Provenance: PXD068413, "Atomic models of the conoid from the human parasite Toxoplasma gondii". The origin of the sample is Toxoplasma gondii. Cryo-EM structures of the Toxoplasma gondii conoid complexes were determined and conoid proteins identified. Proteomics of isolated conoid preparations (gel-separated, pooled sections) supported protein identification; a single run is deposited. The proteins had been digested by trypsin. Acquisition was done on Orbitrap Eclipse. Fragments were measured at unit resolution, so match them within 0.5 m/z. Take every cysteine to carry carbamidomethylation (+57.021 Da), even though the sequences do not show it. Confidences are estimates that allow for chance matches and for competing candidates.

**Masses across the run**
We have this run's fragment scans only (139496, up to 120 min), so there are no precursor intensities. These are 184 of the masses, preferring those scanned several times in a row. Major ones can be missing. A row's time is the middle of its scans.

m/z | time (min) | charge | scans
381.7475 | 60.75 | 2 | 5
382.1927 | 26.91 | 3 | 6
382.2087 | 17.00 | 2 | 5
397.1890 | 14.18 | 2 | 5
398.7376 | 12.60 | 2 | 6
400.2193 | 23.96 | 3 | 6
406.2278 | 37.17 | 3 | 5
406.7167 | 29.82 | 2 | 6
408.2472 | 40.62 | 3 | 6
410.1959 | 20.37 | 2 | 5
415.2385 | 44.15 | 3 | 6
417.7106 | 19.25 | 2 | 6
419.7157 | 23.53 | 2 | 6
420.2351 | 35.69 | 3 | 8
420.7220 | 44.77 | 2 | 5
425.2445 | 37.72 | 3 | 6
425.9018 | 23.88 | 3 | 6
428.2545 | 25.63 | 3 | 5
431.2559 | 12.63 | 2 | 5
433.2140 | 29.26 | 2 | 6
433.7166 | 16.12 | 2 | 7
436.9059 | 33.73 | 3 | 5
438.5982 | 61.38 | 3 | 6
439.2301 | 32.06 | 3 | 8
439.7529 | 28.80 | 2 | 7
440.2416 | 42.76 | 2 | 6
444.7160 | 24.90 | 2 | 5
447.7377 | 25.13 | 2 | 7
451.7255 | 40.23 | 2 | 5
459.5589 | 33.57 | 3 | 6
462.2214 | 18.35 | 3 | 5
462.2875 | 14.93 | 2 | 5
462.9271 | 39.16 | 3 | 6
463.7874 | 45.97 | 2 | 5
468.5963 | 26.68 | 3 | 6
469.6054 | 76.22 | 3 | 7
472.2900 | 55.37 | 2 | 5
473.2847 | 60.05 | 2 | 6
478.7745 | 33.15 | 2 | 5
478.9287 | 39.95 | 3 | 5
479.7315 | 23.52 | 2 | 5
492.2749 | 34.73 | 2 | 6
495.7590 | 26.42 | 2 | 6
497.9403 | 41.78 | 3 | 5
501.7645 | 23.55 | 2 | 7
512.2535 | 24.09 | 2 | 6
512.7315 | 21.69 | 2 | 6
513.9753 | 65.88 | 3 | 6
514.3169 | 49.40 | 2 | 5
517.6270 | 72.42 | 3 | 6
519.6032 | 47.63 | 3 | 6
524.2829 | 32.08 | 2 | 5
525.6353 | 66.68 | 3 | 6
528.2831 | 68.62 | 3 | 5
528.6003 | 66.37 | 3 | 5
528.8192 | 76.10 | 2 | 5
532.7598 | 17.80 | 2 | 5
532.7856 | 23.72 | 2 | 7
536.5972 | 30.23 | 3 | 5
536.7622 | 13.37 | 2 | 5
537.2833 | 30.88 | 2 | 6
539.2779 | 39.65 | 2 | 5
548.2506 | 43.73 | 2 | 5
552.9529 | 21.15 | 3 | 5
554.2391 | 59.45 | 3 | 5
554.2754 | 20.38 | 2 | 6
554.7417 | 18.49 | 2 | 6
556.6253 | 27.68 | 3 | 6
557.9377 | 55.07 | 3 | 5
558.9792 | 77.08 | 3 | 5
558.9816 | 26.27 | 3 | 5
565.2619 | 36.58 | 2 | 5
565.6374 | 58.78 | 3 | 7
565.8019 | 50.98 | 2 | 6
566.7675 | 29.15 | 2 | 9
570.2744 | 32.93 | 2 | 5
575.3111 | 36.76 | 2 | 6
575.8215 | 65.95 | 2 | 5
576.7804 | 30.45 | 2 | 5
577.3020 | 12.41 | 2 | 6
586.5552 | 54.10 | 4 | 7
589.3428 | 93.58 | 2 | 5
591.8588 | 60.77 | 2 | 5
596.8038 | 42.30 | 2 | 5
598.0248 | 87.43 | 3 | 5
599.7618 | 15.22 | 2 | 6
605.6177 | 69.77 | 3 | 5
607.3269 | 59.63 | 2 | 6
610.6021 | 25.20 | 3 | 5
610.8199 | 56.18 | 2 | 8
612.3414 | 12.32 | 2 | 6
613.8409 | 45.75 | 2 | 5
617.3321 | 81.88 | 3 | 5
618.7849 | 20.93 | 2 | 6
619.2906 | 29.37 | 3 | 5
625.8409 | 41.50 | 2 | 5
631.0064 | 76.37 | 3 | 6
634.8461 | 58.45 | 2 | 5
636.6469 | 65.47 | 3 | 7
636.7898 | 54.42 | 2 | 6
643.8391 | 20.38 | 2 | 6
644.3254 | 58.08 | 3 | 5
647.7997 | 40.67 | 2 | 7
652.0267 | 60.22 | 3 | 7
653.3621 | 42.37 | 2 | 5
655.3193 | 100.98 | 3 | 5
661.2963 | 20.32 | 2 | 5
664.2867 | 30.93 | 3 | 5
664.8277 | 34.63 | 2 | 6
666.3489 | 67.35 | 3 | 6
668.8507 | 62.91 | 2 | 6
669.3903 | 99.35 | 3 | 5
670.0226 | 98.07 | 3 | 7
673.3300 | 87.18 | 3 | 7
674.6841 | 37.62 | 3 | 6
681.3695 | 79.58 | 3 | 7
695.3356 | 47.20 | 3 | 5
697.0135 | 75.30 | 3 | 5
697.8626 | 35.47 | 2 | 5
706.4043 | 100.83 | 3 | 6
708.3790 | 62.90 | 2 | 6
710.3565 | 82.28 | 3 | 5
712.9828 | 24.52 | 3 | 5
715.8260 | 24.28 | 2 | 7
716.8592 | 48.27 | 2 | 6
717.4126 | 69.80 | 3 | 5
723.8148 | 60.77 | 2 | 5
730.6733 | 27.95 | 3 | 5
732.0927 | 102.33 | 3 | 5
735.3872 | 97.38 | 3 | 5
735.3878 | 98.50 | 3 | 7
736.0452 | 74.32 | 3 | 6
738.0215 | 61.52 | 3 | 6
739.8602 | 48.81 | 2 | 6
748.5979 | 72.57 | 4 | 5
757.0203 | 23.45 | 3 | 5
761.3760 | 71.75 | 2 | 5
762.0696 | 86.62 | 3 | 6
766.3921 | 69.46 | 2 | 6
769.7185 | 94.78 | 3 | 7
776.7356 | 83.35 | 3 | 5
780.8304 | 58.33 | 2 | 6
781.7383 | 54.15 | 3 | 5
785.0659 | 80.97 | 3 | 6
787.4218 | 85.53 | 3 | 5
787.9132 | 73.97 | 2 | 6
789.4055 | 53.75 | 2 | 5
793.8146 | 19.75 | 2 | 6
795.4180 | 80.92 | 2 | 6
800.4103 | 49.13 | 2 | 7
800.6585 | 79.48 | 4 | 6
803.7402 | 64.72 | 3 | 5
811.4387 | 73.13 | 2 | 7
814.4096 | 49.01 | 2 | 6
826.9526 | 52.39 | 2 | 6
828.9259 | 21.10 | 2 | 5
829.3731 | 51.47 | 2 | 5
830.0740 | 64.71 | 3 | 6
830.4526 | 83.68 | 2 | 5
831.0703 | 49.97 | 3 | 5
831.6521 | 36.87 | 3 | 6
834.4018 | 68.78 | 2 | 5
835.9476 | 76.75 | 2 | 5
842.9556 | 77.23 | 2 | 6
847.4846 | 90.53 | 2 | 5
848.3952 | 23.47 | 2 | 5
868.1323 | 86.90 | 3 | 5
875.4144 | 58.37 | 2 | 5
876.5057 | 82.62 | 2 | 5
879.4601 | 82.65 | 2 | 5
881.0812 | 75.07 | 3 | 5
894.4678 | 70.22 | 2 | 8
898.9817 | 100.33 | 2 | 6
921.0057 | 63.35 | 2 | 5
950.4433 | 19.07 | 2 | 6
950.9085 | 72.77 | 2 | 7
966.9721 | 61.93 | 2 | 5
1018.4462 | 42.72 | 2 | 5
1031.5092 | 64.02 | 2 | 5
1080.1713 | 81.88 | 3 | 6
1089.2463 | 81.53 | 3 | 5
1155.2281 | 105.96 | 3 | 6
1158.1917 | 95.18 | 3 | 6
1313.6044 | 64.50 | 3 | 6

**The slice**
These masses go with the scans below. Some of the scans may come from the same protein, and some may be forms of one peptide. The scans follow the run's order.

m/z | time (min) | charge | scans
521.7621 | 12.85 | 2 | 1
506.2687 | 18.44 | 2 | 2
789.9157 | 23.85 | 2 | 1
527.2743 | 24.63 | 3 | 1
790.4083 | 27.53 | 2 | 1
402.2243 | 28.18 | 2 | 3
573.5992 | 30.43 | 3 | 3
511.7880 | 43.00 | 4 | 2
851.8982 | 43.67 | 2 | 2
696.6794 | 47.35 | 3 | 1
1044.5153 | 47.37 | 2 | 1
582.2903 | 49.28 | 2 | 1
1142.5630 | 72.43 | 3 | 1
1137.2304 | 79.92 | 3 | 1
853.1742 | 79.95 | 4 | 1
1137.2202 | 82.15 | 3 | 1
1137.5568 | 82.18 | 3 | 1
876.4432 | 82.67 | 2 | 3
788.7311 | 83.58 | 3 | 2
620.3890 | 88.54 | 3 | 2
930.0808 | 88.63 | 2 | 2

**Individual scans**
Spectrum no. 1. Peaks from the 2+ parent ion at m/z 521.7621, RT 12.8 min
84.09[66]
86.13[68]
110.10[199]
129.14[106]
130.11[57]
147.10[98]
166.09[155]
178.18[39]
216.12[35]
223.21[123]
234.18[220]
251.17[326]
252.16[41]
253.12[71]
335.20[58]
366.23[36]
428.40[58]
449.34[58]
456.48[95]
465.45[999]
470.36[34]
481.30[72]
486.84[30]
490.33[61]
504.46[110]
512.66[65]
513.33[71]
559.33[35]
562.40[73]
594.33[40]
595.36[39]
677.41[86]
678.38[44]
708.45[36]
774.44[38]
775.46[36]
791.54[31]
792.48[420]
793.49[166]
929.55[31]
Fragment matches:
y1 +K 147.10
y2 +S 234.18
y3 +T 335.20
y4 +N 449.34
y5 +I 562.40
y6 +D 677.41
y7 +D 792.48
y8 +H 929.55
y8++ 465.45
b2 +LH 251.17
b3 +D 366.23
b4 +D 481.30
b5 +I 594.33
b6 +N 708.45
y1-H2O 129.14
y7-H2O 774.44
y8-H2O++ 456.48
b7-H2O 791.54
a2 223.21
Imm-H 110.10
y6 M+1 678.38
y7 M+1 793.49
Possible peptides:
  LHDDINTSK	almost certain, 99%
From: Alveolin domain containing intermediate filament IMC7 (IMC7, S8GJM7)

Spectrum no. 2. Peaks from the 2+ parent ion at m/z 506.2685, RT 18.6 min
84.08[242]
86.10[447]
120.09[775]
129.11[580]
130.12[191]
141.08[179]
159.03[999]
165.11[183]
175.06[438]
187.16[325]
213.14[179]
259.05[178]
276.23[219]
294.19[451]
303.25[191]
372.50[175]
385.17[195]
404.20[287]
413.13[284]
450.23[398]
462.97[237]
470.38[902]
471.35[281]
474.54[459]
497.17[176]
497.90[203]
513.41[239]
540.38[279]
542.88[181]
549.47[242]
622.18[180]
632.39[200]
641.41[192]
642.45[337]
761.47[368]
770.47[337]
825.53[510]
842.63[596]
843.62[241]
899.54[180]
Fragment matches:
y1 +R 175.06
y2 +K 303.25
y3 +F 450.23
y4 +V 549.47
y6 +EM[Oxidation] 825.53
y6++ 413.13
b2 +SV 187.16
a2 159.03
y7++ or b4 462.97
p-H2O++ 497.17
Imm-F 120.09
Possible peptides:
  SVEM[Oxidation]VFKR	almost certain, 99%
From: Alveolin domain containing intermediate filament IMC7 (IMC7, S8GJM7)

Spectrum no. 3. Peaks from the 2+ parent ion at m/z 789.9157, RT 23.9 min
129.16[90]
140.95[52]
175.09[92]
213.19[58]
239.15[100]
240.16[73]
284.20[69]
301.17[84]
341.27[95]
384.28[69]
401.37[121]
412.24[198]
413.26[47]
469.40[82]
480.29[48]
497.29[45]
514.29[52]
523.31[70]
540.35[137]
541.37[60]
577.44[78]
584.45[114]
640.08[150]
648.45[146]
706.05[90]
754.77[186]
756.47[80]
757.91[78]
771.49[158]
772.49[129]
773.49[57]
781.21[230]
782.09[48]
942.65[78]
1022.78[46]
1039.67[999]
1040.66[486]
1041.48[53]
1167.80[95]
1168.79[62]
Fragment matches:
y1 +R 175.09
y3 +PE 401.37
y4 +L 514.29
y7 +ANG 756.47
y9 +SV 942.65
y10 +P 1039.67
y11 +K 1167.80
y11++ 584.45
y12++ +Q 648.45
y13++ +D 706.05
y14++ +P 754.77
b3 +APD 284.20
b4 +Q 412.24
b5 +K 540.35
y4-NH3 497.29
b5-NH3 523.31
p-H2O++ 781.21
b4 M+1 413.26
b5 M+1 541.37
y10 M+1 1040.66
y11 M+1 1168.79
Possible peptides:
  APDQKPSVANGLPER	almost certain, 99%
From: Alveolin domain containing intermediate filament IMC7 (IMC7, S8GJM7)

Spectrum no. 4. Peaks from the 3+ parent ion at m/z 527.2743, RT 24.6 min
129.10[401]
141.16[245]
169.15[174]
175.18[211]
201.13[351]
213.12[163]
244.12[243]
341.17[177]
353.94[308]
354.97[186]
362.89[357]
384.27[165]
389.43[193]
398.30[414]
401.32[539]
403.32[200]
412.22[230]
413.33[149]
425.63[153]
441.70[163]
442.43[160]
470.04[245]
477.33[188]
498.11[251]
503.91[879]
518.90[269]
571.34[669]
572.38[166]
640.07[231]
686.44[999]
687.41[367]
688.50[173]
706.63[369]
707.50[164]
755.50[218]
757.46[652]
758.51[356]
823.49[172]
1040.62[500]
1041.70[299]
Relative to scan 3, the neutral mass is about 0.98 Da heavier. The peaks in common include that scan's b4, y1 and y3.
Fragment matches:
y1 +R 175.18
y3 +PE 401.32
y3++ 201.13
y5 +GL 571.34
y6 +N[Deamidated] 686.44
y7 +A 757.46
y10 +PSV 1040.62
y13++ +DQK 706.63
y14+++ +P 503.91
b2 +AP 169.15
b4 +DQ 412.22
b7++ +KPS 362.89
b8 +V 823.49
y12-H2O++ 640.07
b7-H2O++ 353.94
b8-H2O++ 403.32
a2 141.16
y3-NH3 or a4 384.27
y5 M+1 572.38
y6 M+1 687.41
y7 M+1 758.51
y10 M+1 1041.70
Possible peptides:
  APDQKPSVAN[Deamidated]GLPER	almost certain, 98%
From: Alveolin domain containing intermediate filament IMC7 (IMC7, S8GJM7)

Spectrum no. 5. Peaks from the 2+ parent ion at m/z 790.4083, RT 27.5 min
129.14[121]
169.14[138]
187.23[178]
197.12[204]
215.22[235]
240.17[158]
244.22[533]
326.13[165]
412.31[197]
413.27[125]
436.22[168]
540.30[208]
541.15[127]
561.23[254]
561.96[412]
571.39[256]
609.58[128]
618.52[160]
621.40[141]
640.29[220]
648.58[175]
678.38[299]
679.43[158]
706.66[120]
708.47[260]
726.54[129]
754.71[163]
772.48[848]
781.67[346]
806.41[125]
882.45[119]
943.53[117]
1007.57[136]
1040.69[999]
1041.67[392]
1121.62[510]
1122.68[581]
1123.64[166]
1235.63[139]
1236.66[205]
Same neutral mass as scan 4, at another charge, but 3 min later. Shared peaks include scan 4's b2, b4, y5, y10 and y13++.
Fragment matches:
y5 571.39
y9 943.53
y10 +P 1040.69
y13++ +DQK 706.66
b2 +AP 169.14
b4 +DQ 412.31
b5 +K 540.30
b8-NH3 806.41
p-H2O++ 781.67
y10 M+1 1041.67
Possible peptides:
  APDQKPSVAN[Deamidated]GLPER	highly likely, 90%
From: Alveolin domain containing intermediate filament IMC7 (IMC7, S8GJM7)

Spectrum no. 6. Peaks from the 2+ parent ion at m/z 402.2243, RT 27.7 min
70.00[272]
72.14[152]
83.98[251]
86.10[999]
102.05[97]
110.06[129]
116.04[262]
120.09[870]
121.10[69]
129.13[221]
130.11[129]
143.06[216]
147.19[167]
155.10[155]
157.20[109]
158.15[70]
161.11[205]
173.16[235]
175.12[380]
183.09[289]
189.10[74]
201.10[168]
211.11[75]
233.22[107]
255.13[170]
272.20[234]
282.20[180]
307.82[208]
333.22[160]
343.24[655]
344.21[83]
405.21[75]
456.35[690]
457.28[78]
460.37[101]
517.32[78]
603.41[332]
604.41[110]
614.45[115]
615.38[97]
Fragment matches:
y1 +R 175.12
y2 +P 272.20
y3 +A 343.24
y4 +L 456.35
y5 +F 603.41
b2 +EA 201.10
y1-H2O 157.20
y2-NH3 255.13
b2-H2O 183.09
a1 102.05
a2 173.16
Imm-P 70.00
Imm-L/I 86.10
Imm-F 120.09
y4 M+1 457.28
y5 M+1 604.41
Possible peptides:
  EAFLAPR	almost certain, 98%
From: Alveolin domain containing intermediate filament IMC7 (IMC7, S8GJM7)

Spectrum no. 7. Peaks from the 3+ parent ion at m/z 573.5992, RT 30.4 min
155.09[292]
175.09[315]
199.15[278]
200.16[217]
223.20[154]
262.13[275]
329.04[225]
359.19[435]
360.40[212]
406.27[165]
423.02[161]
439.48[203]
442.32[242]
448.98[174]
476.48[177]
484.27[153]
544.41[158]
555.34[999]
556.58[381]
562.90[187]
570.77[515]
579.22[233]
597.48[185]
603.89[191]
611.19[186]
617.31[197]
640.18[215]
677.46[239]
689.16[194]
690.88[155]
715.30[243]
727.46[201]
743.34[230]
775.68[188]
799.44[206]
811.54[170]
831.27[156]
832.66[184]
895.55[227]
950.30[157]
Fragment matches:
y1 +R 175.09
y2 +S 262.13
y3 +P 359.19
y5 +PV 555.34
y6 +C 715.30
y10++ 603.89
b3 +AQE 329.04
b4 +L 442.32
y9-H2O++ 544.41
Possible peptides:
  AQELATQM[Oxidation]DCPVPSR	almost certain, 99%
From: Alveolin domain containing intermediate filament IMC7 (IMC7, S8GJM7)

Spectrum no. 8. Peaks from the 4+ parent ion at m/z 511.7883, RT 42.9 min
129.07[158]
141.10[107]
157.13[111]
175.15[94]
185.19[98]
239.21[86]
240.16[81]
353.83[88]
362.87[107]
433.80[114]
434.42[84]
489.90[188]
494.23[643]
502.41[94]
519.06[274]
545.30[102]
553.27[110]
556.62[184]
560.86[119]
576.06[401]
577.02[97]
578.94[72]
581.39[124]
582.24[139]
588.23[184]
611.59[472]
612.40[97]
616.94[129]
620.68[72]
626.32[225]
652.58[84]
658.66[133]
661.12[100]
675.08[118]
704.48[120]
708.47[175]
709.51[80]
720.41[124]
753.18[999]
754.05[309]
Against scan 4, this peptide measures about 464.32 Da heavier. Recurring here: scan 4's b7++ and y1. Shifted by that mass, divided by the ion's charge: that scan's y14+++ to 658.66 (y18+++ here).
Fragment matches:
y1 +R 175.15
y7++ 433.80
y9++ +GL 519.06
y10++ +N 576.06
y11++ +A 611.59
y12++ +V 661.12
y13++ +S 704.48
y14++ +P 753.18
y15+++ +K 545.30
y17+++ +DQ 626.32
y18+++ +P 658.66
b7++ 362.87
y1-H2O 157.13
a2 141.10
Possible peptides:
  APDQKPSVANGLPERVPLR	almost certain, 99%
From: Alveolin domain containing intermediate filament IMC7 (IMC7, S8GJM7)

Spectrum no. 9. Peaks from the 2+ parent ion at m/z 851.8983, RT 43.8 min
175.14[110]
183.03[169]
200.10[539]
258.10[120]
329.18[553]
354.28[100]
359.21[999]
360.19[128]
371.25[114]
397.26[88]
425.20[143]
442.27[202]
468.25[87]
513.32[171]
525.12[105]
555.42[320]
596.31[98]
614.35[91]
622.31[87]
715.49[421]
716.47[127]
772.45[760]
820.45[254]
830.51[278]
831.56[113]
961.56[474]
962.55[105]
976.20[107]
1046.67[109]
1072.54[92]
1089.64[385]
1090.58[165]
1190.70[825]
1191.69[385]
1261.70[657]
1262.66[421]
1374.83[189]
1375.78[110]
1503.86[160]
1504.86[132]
Compared with scan 7, this peptide measures about 15.99 Da lighter. Shared peaks include that scan's b3, b4, y1, y3, y5 and y6.
Fragment matches:
y1 +R 175.14
y3 +PS 359.21
y5 +PV 555.42
y6 +C 715.49
y7 +D 830.51
y8 +M 961.56
y9 +Q 1089.64
y10 +T 1190.70
y11 +A 1261.70
y12 +L 1374.83
y13 +E 1503.86
b2 +AQ 200.10
b3 +E 329.18
b4 +L 442.27
b5 +A 513.32
b6 +T 614.35
y9-NH3 1072.54
b4-NH3 425.20
y3 M+1 360.19
y6 M+1 716.47
y7 M+1 831.56
y8 M+1 962.55
y9 M+1 1090.58
y10 M+1 1191.69
y11 M+1 1262.66
y12 M+1 1375.78
y13 M+1 1504.86
Possible peptides:
  AQELATQMDCPVPSR	almost certain, 99%
From: Alveolin domain containing intermediate filament IMC7 (IMC7, S8GJM7)

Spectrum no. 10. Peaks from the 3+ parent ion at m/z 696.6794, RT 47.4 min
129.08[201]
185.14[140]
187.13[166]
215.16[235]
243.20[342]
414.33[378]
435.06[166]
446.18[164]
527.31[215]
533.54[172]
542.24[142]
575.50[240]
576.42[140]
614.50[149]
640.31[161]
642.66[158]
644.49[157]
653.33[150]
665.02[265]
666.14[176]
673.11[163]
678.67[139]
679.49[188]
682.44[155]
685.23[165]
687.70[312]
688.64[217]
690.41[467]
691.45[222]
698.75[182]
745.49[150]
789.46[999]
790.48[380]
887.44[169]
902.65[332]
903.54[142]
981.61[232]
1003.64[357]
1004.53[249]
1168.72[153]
Fragment matches:
y4 446.18
y5 +E 575.50
y6 +D 690.41
y7 +V 789.46
y8 +I 902.65
y9 +T 1003.64
b2 +IE 243.20
b5 +VNA 527.31
b6 +S 614.50
y14-H2O++ 665.02
b14-H2O 1168.72
a2 215.16
y6 M+1 691.45
y7 M+1 790.48
y8 M+1 903.54
y9 M+1 1004.53
Possible peptides:
  IEVNASAGSGAGATIVDEQGNK	highly likely, 90%
From: Alveolin domain containing intermediate filament IMC7 (IMC7, S8GJM7)

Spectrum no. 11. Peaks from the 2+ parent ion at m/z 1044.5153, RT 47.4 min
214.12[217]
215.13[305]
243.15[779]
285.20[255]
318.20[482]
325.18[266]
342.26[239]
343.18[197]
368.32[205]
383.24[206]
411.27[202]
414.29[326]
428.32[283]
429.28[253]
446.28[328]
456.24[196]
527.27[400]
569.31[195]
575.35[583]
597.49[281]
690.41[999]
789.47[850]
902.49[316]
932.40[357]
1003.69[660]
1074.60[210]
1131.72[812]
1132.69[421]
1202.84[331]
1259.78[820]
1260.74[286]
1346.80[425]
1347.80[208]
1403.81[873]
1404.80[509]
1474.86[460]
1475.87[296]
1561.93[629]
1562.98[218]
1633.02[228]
The same neutral mass as scan 10, at another charge and at about the same time. Shared peaks include scan 10's b2, b5, y4, y5, y6, y7, y8 and y9.
Fragment matches:
y3 +GNK 318.20
y4 +Q 446.28
y5 +E 575.35
y6 +D 690.41
y7 +V 789.47
y8 +I 902.49
y9 +T 1003.69
y10 +A 1074.60
y11 +G 1131.72
y12 +A 1202.84
y13 +G 1259.78
y14 +S 1346.80
y15 +G 1403.81
y16 +A 1474.86
y17 +S 1561.93
y18 +A 1633.02
b2 +IE 243.15
b3 +V 342.26
b4 +N 456.24
b5 +A 527.27
b6-NH3 597.49
a2 215.13
a4 or y4-H2O 428.32
y11 M+1 1132.69
y13 M+1 1260.74
y14 M+1 1347.80
y15 M+1 1404.80
y16 M+1 1475.87
y17 M+1 1562.98
Possible peptides:
  IEVNASAGSGAGATIVDEQGNK	almost certain, 99%
From: Alveolin domain containing intermediate filament IMC7 (IMC7, S8GJM7)

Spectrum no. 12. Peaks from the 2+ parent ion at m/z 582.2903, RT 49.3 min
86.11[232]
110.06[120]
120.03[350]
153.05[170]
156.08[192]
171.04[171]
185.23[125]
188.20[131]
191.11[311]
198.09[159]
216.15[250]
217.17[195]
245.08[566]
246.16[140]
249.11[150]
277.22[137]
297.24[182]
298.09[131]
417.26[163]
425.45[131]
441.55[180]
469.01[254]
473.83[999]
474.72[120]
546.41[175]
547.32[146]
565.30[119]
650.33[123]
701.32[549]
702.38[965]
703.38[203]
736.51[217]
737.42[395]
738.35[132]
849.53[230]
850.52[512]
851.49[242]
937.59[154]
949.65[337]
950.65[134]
Fragment matches:
y6 736.51
y7 +I 849.53
y7++ 425.45
b2 +NT 216.15
b2-H2O 198.09
b3-H2O 297.24
a2 188.20
Imm-L/I 86.11
Possible peptides:
  NTVISDDLMR	highly likely, 90%
From: Alveolin domain containing intermediate filament IMC7 (IMC7, S8GJM7)

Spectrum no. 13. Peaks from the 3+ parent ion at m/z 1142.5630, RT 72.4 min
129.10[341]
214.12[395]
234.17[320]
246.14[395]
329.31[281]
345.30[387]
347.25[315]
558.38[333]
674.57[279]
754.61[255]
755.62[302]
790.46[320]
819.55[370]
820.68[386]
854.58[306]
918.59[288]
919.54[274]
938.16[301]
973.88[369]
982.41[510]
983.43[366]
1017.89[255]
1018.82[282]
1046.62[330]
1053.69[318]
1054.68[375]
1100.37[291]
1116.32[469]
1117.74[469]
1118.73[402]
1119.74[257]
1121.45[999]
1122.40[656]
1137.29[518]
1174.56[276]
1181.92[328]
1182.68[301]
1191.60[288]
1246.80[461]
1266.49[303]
Fragment matches:
y2 +AR 246.14
y3 +V 345.30
y5 +NV 558.38
y7 +M[Oxidation]N 819.55
y8 +V 918.59
y9 +Q 1046.62
y10 +A 1117.74
y29+++ 1100.37
b3 +QLS 329.31
b12-H2O++ 674.57
b18-NH3++ 1018.82
y10 M+1 1118.73
Possible peptides:
  QLSVEM[Oxidation]NPHLEALNQFNAQQAQVM[Oxidation]NNVVAR	highly likely, 90%
From: Alveolin domain containing intermediate filament IMC7 (IMC7, S8GJM7)

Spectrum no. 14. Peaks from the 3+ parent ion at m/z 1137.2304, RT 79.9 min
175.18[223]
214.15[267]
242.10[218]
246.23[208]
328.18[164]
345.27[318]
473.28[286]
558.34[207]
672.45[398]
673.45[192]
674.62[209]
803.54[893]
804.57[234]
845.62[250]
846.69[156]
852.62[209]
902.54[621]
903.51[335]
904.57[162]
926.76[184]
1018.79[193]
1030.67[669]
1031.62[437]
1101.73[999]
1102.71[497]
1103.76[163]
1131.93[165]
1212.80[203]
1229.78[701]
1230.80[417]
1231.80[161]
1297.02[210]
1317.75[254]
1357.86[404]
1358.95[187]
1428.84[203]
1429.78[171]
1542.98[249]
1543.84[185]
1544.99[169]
Compared with scan 13, the neutral mass is about 16.00 Da lighter. The peaks in common include that scan's y2, y3 and y5. Moved by the same mass: scan 13's y7 to 803.54, y8 to 902.54, y9 to 1030.67, y10 to 1101.73.
Fragment matches:
y1 +R 175.18
y2 +A 246.23
y3 +V 345.27
y5 +NV 558.34
y6 +N 672.45
y7 +M 803.54
y8 +V 902.54
y9 +Q 1030.67
y10 +A 1101.73
y11 +Q 1229.78
y12 +Q 1357.86
y13 +A 1428.84
y14 +N 1542.98
y15++ +F 845.62
y23++ 1297.02
b2 +QL 242.10
y3-NH3 328.18
y11-NH3 1212.80
a2 214.15
y6 M+1 673.45
y7 M+1 804.57
y8 M+1 903.51
y9 M+1 1031.62
y10 M+1 1102.71
y11 M+1 1230.80
y12 M+1 1358.95
y13 M+1 1429.78
y14 M+1 1543.84
Possible peptides:
  QLSVEM[Oxidation]NPHLEALNQFNAQQAQVMNNVVAR	almost certain, 99%
From: Alveolin domain containing intermediate filament IMC7 (IMC7, S8GJM7)

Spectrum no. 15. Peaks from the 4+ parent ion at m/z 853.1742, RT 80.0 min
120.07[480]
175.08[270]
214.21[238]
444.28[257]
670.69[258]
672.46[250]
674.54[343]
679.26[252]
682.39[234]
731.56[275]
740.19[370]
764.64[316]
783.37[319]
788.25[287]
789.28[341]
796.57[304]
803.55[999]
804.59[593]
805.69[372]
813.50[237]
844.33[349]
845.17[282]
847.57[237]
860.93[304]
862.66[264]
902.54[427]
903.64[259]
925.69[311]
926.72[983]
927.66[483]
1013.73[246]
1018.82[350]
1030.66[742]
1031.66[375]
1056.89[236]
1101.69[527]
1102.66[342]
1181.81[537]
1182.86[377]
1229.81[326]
Same neutral mass as scan 14, in a different charge state and at about the same time. The peaks in common include that scan's y1, y6, y7, y8, y9, y10 and y11.
Fragment matches:
y1 +R 175.08
y4 +VVA 444.28
y6 +NN 672.46
y7 +M 803.55
y8 +V 902.54
y9 +Q 1030.66
y10 +A 1101.69
y11 +Q 1229.81
y28+++ 1056.89
b13++ 740.19
b15++ +NQ 860.93
b16-H2O++ 925.69
b21-H2O++ 1181.81
a2 214.21
Imm-F 120.07
y7 M+1 804.59
y8 M+1 903.64
y9 M+1 1031.66
y10 M+1 1102.66
Possible peptides:
  QLSVEM[Oxidation]NPHLEALNQFNAQQAQVMNNVVAR	highly likely, 90%
From: Alveolin domain containing intermediate filament IMC7 (IMC7, S8GJM7)

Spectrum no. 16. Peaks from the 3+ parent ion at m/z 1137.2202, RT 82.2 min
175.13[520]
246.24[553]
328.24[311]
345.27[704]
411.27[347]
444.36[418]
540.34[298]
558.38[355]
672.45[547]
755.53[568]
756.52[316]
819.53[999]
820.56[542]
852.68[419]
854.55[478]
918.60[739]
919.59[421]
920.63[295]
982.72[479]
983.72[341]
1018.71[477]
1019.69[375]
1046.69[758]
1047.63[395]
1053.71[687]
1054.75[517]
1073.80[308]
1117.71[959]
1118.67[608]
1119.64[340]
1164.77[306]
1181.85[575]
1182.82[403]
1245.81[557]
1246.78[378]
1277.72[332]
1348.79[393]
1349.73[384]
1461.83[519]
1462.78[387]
The same neutral mass as scan 15, in a different charge state, but 2 min later. A modification may sit on another residue here, which would move the fragments between the two sites. The peaks in common include scan 15's y1, y4 and y6.
Fragment matches:
y1 +R 175.13
y2 +A 246.24
y3 +V 345.27
y4 +V 444.36
y5 +N 558.38
y6 +N 672.45
y7 +M[Oxidation] 819.53
y8 +V 918.60
y9 +Q 1046.69
y10 +A 1117.71
y11 +Q 1245.81
b5-NH3 or y5-H2O 540.34
y7 M+1 820.56
y8 M+1 919.59
y9 M+1 1047.63
y10 M+1 1118.67
Possible peptides:
  QLSVEMNPHLEALNQFNAQQAQVM[Oxidation]NNVVAR	highly likely, 90%
From: Alveolin domain containing intermediate filament IMC7 (IMC7, S8GJM7)

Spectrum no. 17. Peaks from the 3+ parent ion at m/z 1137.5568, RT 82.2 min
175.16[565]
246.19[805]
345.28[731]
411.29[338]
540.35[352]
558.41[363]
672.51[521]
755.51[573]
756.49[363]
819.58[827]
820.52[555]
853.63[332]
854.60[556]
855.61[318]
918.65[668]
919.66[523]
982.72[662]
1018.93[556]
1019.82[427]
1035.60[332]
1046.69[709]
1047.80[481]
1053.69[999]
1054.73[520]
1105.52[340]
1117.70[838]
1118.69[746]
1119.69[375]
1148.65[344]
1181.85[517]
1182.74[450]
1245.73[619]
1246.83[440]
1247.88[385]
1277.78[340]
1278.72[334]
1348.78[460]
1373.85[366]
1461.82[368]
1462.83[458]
Fragment matches:
y1 +R 175.16
y2 +A 246.19
y3 +V 345.28
y5 +NV 558.41
y6 +N 672.51
y7 +M[Oxidation] 819.58
y8 +V 918.65
y9 +Q 1046.69
y10 +A 1117.70
y11 +Q 1245.73
y12 +Q 1373.85
b13 1462.83
b4-NH3 411.29
b5-NH3 or y5-H2O 540.35
y15++ or b15++ 853.63
y7 M+1 820.52
y9 M+1 1047.80
y10 M+1 1118.69
y11 M+1 1246.83
Possible peptides:
  QLSVEMNPHLEALN[Deamidated]QFNAQQAQVM[Oxidation]NNVVAR	less likely, 35%
  QLSVEMNPHLEALNQFN[Deamidated]AQQAQVM[Oxidation]NNVVAR	less likely, 15%
  QLSVEMNPHLEALNQ[Deamidated]FNAQQAQVM[Oxidation]NNVVAR	less likely, 10%
  QLSVEMN[Deamidated]PHLEALNQFNAQQAQVM[Oxidation]NNVVAR	less likely, 5%
  none of these	less likely, 35%
From: Alveolin domain containing intermediate filament IMC7 (IMC7, S8GJM7), if the peptide is right

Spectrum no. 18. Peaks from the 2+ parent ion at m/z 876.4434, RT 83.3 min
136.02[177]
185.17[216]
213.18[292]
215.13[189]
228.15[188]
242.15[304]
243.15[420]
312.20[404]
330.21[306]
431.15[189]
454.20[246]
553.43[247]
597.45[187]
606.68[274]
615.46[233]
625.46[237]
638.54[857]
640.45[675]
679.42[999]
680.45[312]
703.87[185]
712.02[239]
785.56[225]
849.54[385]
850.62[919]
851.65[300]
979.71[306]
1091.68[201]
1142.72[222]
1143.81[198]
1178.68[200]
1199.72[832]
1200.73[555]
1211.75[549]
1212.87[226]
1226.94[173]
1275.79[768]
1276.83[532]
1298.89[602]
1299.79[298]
Fragment matches:
y5 679.42
y7 +GI 849.54
y10 +GNA 1091.68
y11 +S 1178.68
y12 +P 1275.79
y12++ 638.54
y13++ +F 712.02
b2 +LE 243.15
b3 +S 330.21
b3-H2O 312.20
a2 215.13
y5 M+1 680.45
y12 M+1 1276.83
Possible peptides:
  LESFPSGNAGIPM[Oxidation]IFR	highly likely, 90%
From: Alveolin domain containing intermediate filament IMC7 (IMC7, S8GJM7)

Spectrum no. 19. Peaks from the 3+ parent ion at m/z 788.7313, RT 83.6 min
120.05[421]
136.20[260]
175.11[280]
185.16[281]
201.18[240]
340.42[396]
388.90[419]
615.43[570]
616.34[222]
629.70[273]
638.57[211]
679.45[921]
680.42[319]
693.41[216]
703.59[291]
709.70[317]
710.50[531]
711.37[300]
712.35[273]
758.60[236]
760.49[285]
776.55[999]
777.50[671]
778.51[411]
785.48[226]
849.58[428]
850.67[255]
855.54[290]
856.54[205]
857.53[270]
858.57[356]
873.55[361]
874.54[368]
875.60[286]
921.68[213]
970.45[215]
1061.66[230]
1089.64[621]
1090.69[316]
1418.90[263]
Compared with scan 18, this peptide measures about 612.30 Da heavier. Shared peaks include scan 18's y5, y7 and y12++. Moved by the same mass: scan 18's b2 to 855.54 (b8 here).
Fragment matches:
y1 +R 175.11
y5 679.45
y5++ 340.42
y7 +GI 849.58
y12++ 638.57
b8 855.54
b10 +SF 1089.64
b15++ 758.60
a2 201.18
a10 1061.66
Imm-F 120.05
y5 M+1 680.42
y7 M+1 850.67
b8 M+1 856.54
b10 M+1 1090.69
Possible peptides:
  DLNGGRLESFPSGNAGIPM[Oxidation]IFR	highly likely, 90%
From: Alveolin domain containing intermediate filament IMC7 (IMC7, S8GJM7)

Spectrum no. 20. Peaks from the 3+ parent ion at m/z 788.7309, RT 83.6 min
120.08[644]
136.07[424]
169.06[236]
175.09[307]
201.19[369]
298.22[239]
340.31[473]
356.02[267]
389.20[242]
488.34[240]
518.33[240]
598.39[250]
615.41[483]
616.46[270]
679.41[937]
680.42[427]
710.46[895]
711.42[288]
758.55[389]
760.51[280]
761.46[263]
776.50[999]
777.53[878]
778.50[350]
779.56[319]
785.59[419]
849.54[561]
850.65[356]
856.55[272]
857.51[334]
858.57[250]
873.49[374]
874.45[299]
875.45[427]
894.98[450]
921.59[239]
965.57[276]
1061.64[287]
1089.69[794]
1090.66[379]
Same precursor as scan 19 and at about the same time. The peaks in common include scan 19's b10, b15++, y1, y5, y5++ and y7.
Fragment matches:
y1 +R 175.09
y5 679.41
y5++ 340.31
y7 +GI 849.54
b10 1089.69
b15++ 758.55
b19++ 965.57
a2 201.19
a10 1061.64
Imm-F 120.08
y5 M+1 680.42
y7 M+1 850.65
b10 M+1 1090.66
Possible peptides:
  DLNGGRLESFPSGNAGIPM[Oxidation]IFR	highly likely, 90%
From: Alveolin domain containing intermediate filament IMC7 (IMC7, S8GJM7)

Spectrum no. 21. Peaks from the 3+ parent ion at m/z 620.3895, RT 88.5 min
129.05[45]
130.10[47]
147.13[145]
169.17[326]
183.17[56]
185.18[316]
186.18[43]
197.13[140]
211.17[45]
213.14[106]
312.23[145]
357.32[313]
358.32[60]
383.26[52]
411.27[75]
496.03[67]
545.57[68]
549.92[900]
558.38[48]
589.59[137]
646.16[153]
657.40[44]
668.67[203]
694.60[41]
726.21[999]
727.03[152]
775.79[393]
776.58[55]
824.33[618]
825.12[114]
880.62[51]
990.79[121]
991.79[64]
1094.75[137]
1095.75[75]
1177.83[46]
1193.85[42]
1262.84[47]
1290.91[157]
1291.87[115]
Fragment matches:
y1 +K 147.13
y3 +PI 357.32
y9 990.79
y9++ 496.03
y10++ +V 545.57
y12++ +VF 668.67
y13++ +D 726.21
y14++ +V 775.79
y15++ +P 824.33
y15+++ 549.92
b2 +LV 213.14
b6++ 312.23
y1-H2O 129.05
y1-NH3 130.10
a2 185.18
a10 1094.75
y3 M+1 358.32
y9 M+1 991.79
Possible peptides:
  LVPVDVFVPRPVAIPIK	almost certain, 99%
From: Alveolin domain containing intermediate filament IMC7 (IMC7, S8GJM7)

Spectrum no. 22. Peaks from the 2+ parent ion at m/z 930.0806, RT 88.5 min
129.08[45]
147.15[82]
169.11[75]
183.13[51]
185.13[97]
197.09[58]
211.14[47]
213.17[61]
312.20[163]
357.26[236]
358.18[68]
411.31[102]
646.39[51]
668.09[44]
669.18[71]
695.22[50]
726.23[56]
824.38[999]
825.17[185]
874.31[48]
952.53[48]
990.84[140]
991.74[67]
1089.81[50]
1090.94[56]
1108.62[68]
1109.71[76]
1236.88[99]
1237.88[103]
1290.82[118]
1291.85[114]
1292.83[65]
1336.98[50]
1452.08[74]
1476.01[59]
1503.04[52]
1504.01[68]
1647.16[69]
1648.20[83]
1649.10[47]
The same neutral mass as scan 21, in a different charge state and at about the same time. Recurring here: that scan's b2, y1, y3, y9, y13++ and y15++.
Fragment matches:
y1 +K 147.15
y3 +PI 357.26
y9 990.84
y10 +V 1089.81
y11 +F 1236.88
y13++ +DV 726.23
y15 +PV 1647.16
y15++ 824.38
b2 +LV 213.17
b14 1503.04
y1-H2O 129.08
a2 185.13
a12 1290.82
y3 M+1 358.18
y9 M+1 991.74
y15 M+1 1648.20
Possible peptides:
  LVPVDVFVPRPVAIPIK	almost certain, 99%
From: Alveolin domain containing intermediate filament IMC7 (IMC7, S8GJM7)

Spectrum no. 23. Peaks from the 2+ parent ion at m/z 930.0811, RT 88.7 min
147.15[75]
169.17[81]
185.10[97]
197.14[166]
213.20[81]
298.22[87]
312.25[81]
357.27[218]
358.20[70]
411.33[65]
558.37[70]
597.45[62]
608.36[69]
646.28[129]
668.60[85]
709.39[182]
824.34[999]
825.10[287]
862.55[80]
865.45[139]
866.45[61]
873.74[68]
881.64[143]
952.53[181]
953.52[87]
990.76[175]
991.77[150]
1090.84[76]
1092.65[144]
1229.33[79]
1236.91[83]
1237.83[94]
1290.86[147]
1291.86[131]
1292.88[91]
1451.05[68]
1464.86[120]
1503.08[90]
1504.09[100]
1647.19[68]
The same neutral mass as scan 21, at another charge and at about the same time. The peaks in common include that scan's b2, y1, y3, y9, y12++ and y15++.
Fragment matches:
y1 +K 147.15
y3 +PI 357.27
y9 990.76
y11 +FV 1236.91
y12++ +V 668.60
y13 +D 1451.05
y15 +PV 1647.19
y15++ 824.34
y16++ +V 873.74
b2 +LV 213.20
b14 1503.08
a2 185.10
a12 1290.86
y3 M+1 358.20
b14 M+1 1504.09
Possible peptides:
  LVPVDVFVPRPVAIPIK	almost certain, 99%
From: Alveolin domain containing intermediate filament IMC7 (IMC7, S8GJM7)

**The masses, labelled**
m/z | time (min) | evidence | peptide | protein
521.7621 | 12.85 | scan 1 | LHDDINTSK | IMC7
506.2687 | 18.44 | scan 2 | SVEM[Oxidation]VFKR | IMC7
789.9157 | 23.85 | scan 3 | APDQKPSVANGLPER | IMC7
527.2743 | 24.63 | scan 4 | APDQKPSVAN[Deamidated]GLPER | IMC7
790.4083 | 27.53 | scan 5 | APDQKPSVAN[Deamidated]GLPER | IMC7
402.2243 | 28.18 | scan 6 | EAFLAPR | IMC7
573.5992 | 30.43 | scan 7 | AQELATQM[Oxidation]DCPVPSR | IMC7
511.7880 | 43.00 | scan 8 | APDQKPSVANGLPERVPLR | IMC7
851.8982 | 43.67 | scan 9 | AQELATQMDCPVPSR | IMC7
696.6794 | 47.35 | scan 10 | IEVNASAGSGAGATIVDEQGNK | IMC7
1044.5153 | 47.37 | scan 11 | IEVNASAGSGAGATIVDEQGNK | IMC7
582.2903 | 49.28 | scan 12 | NTVISDDLMR | IMC7
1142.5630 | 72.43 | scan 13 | QLSVEM[Oxidation]NPHLEALNQFNAQQAQVM[Oxidation]NNVVAR | IMC7
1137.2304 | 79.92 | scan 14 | QLSVEM[Oxidation]NPHLEALNQFNAQQAQVMNNVVAR | IMC7
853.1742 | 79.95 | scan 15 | QLSVEM[Oxidation]NPHLEALNQFNAQQAQVMNNVVAR | IMC7
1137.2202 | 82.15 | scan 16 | QLSVEMNPHLEALNQFNAQQAQVM[Oxidation]NNVVAR | IMC7
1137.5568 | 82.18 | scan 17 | QLSVEMNPHLEALN[Deamidated]QFNAQQAQVM[Oxidation]NNVVAR (only a guess) | IMC7, if the peptide is right
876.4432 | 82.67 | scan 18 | LESFPSGNAGIPM[Oxidation]IFR | IMC7
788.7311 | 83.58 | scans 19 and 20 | DLNGGRLESFPSGNAGIPM[Oxidation]IFR | IMC7
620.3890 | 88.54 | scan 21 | LVPVDVFVPRPVAIPIK | IMC7
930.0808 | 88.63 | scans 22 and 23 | LVPVDVFVPRPVAIPIK | IMC7

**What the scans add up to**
- Scans 1, 2, 3, 4, 5, 6, 7, 8, 9, 10, 11, 12, 13, 14, 15, 16, 18, 19, 20, 21, 22 and 23: 12 peptides of Alveolin domain containing intermediate filament IMC7 (IMC7, S8GJM7). These scans cover residues 83-89, 195-211, 221-275, 278-299, 312-328 and 347-387 of its 429 residues. Scan 17 may belong here too.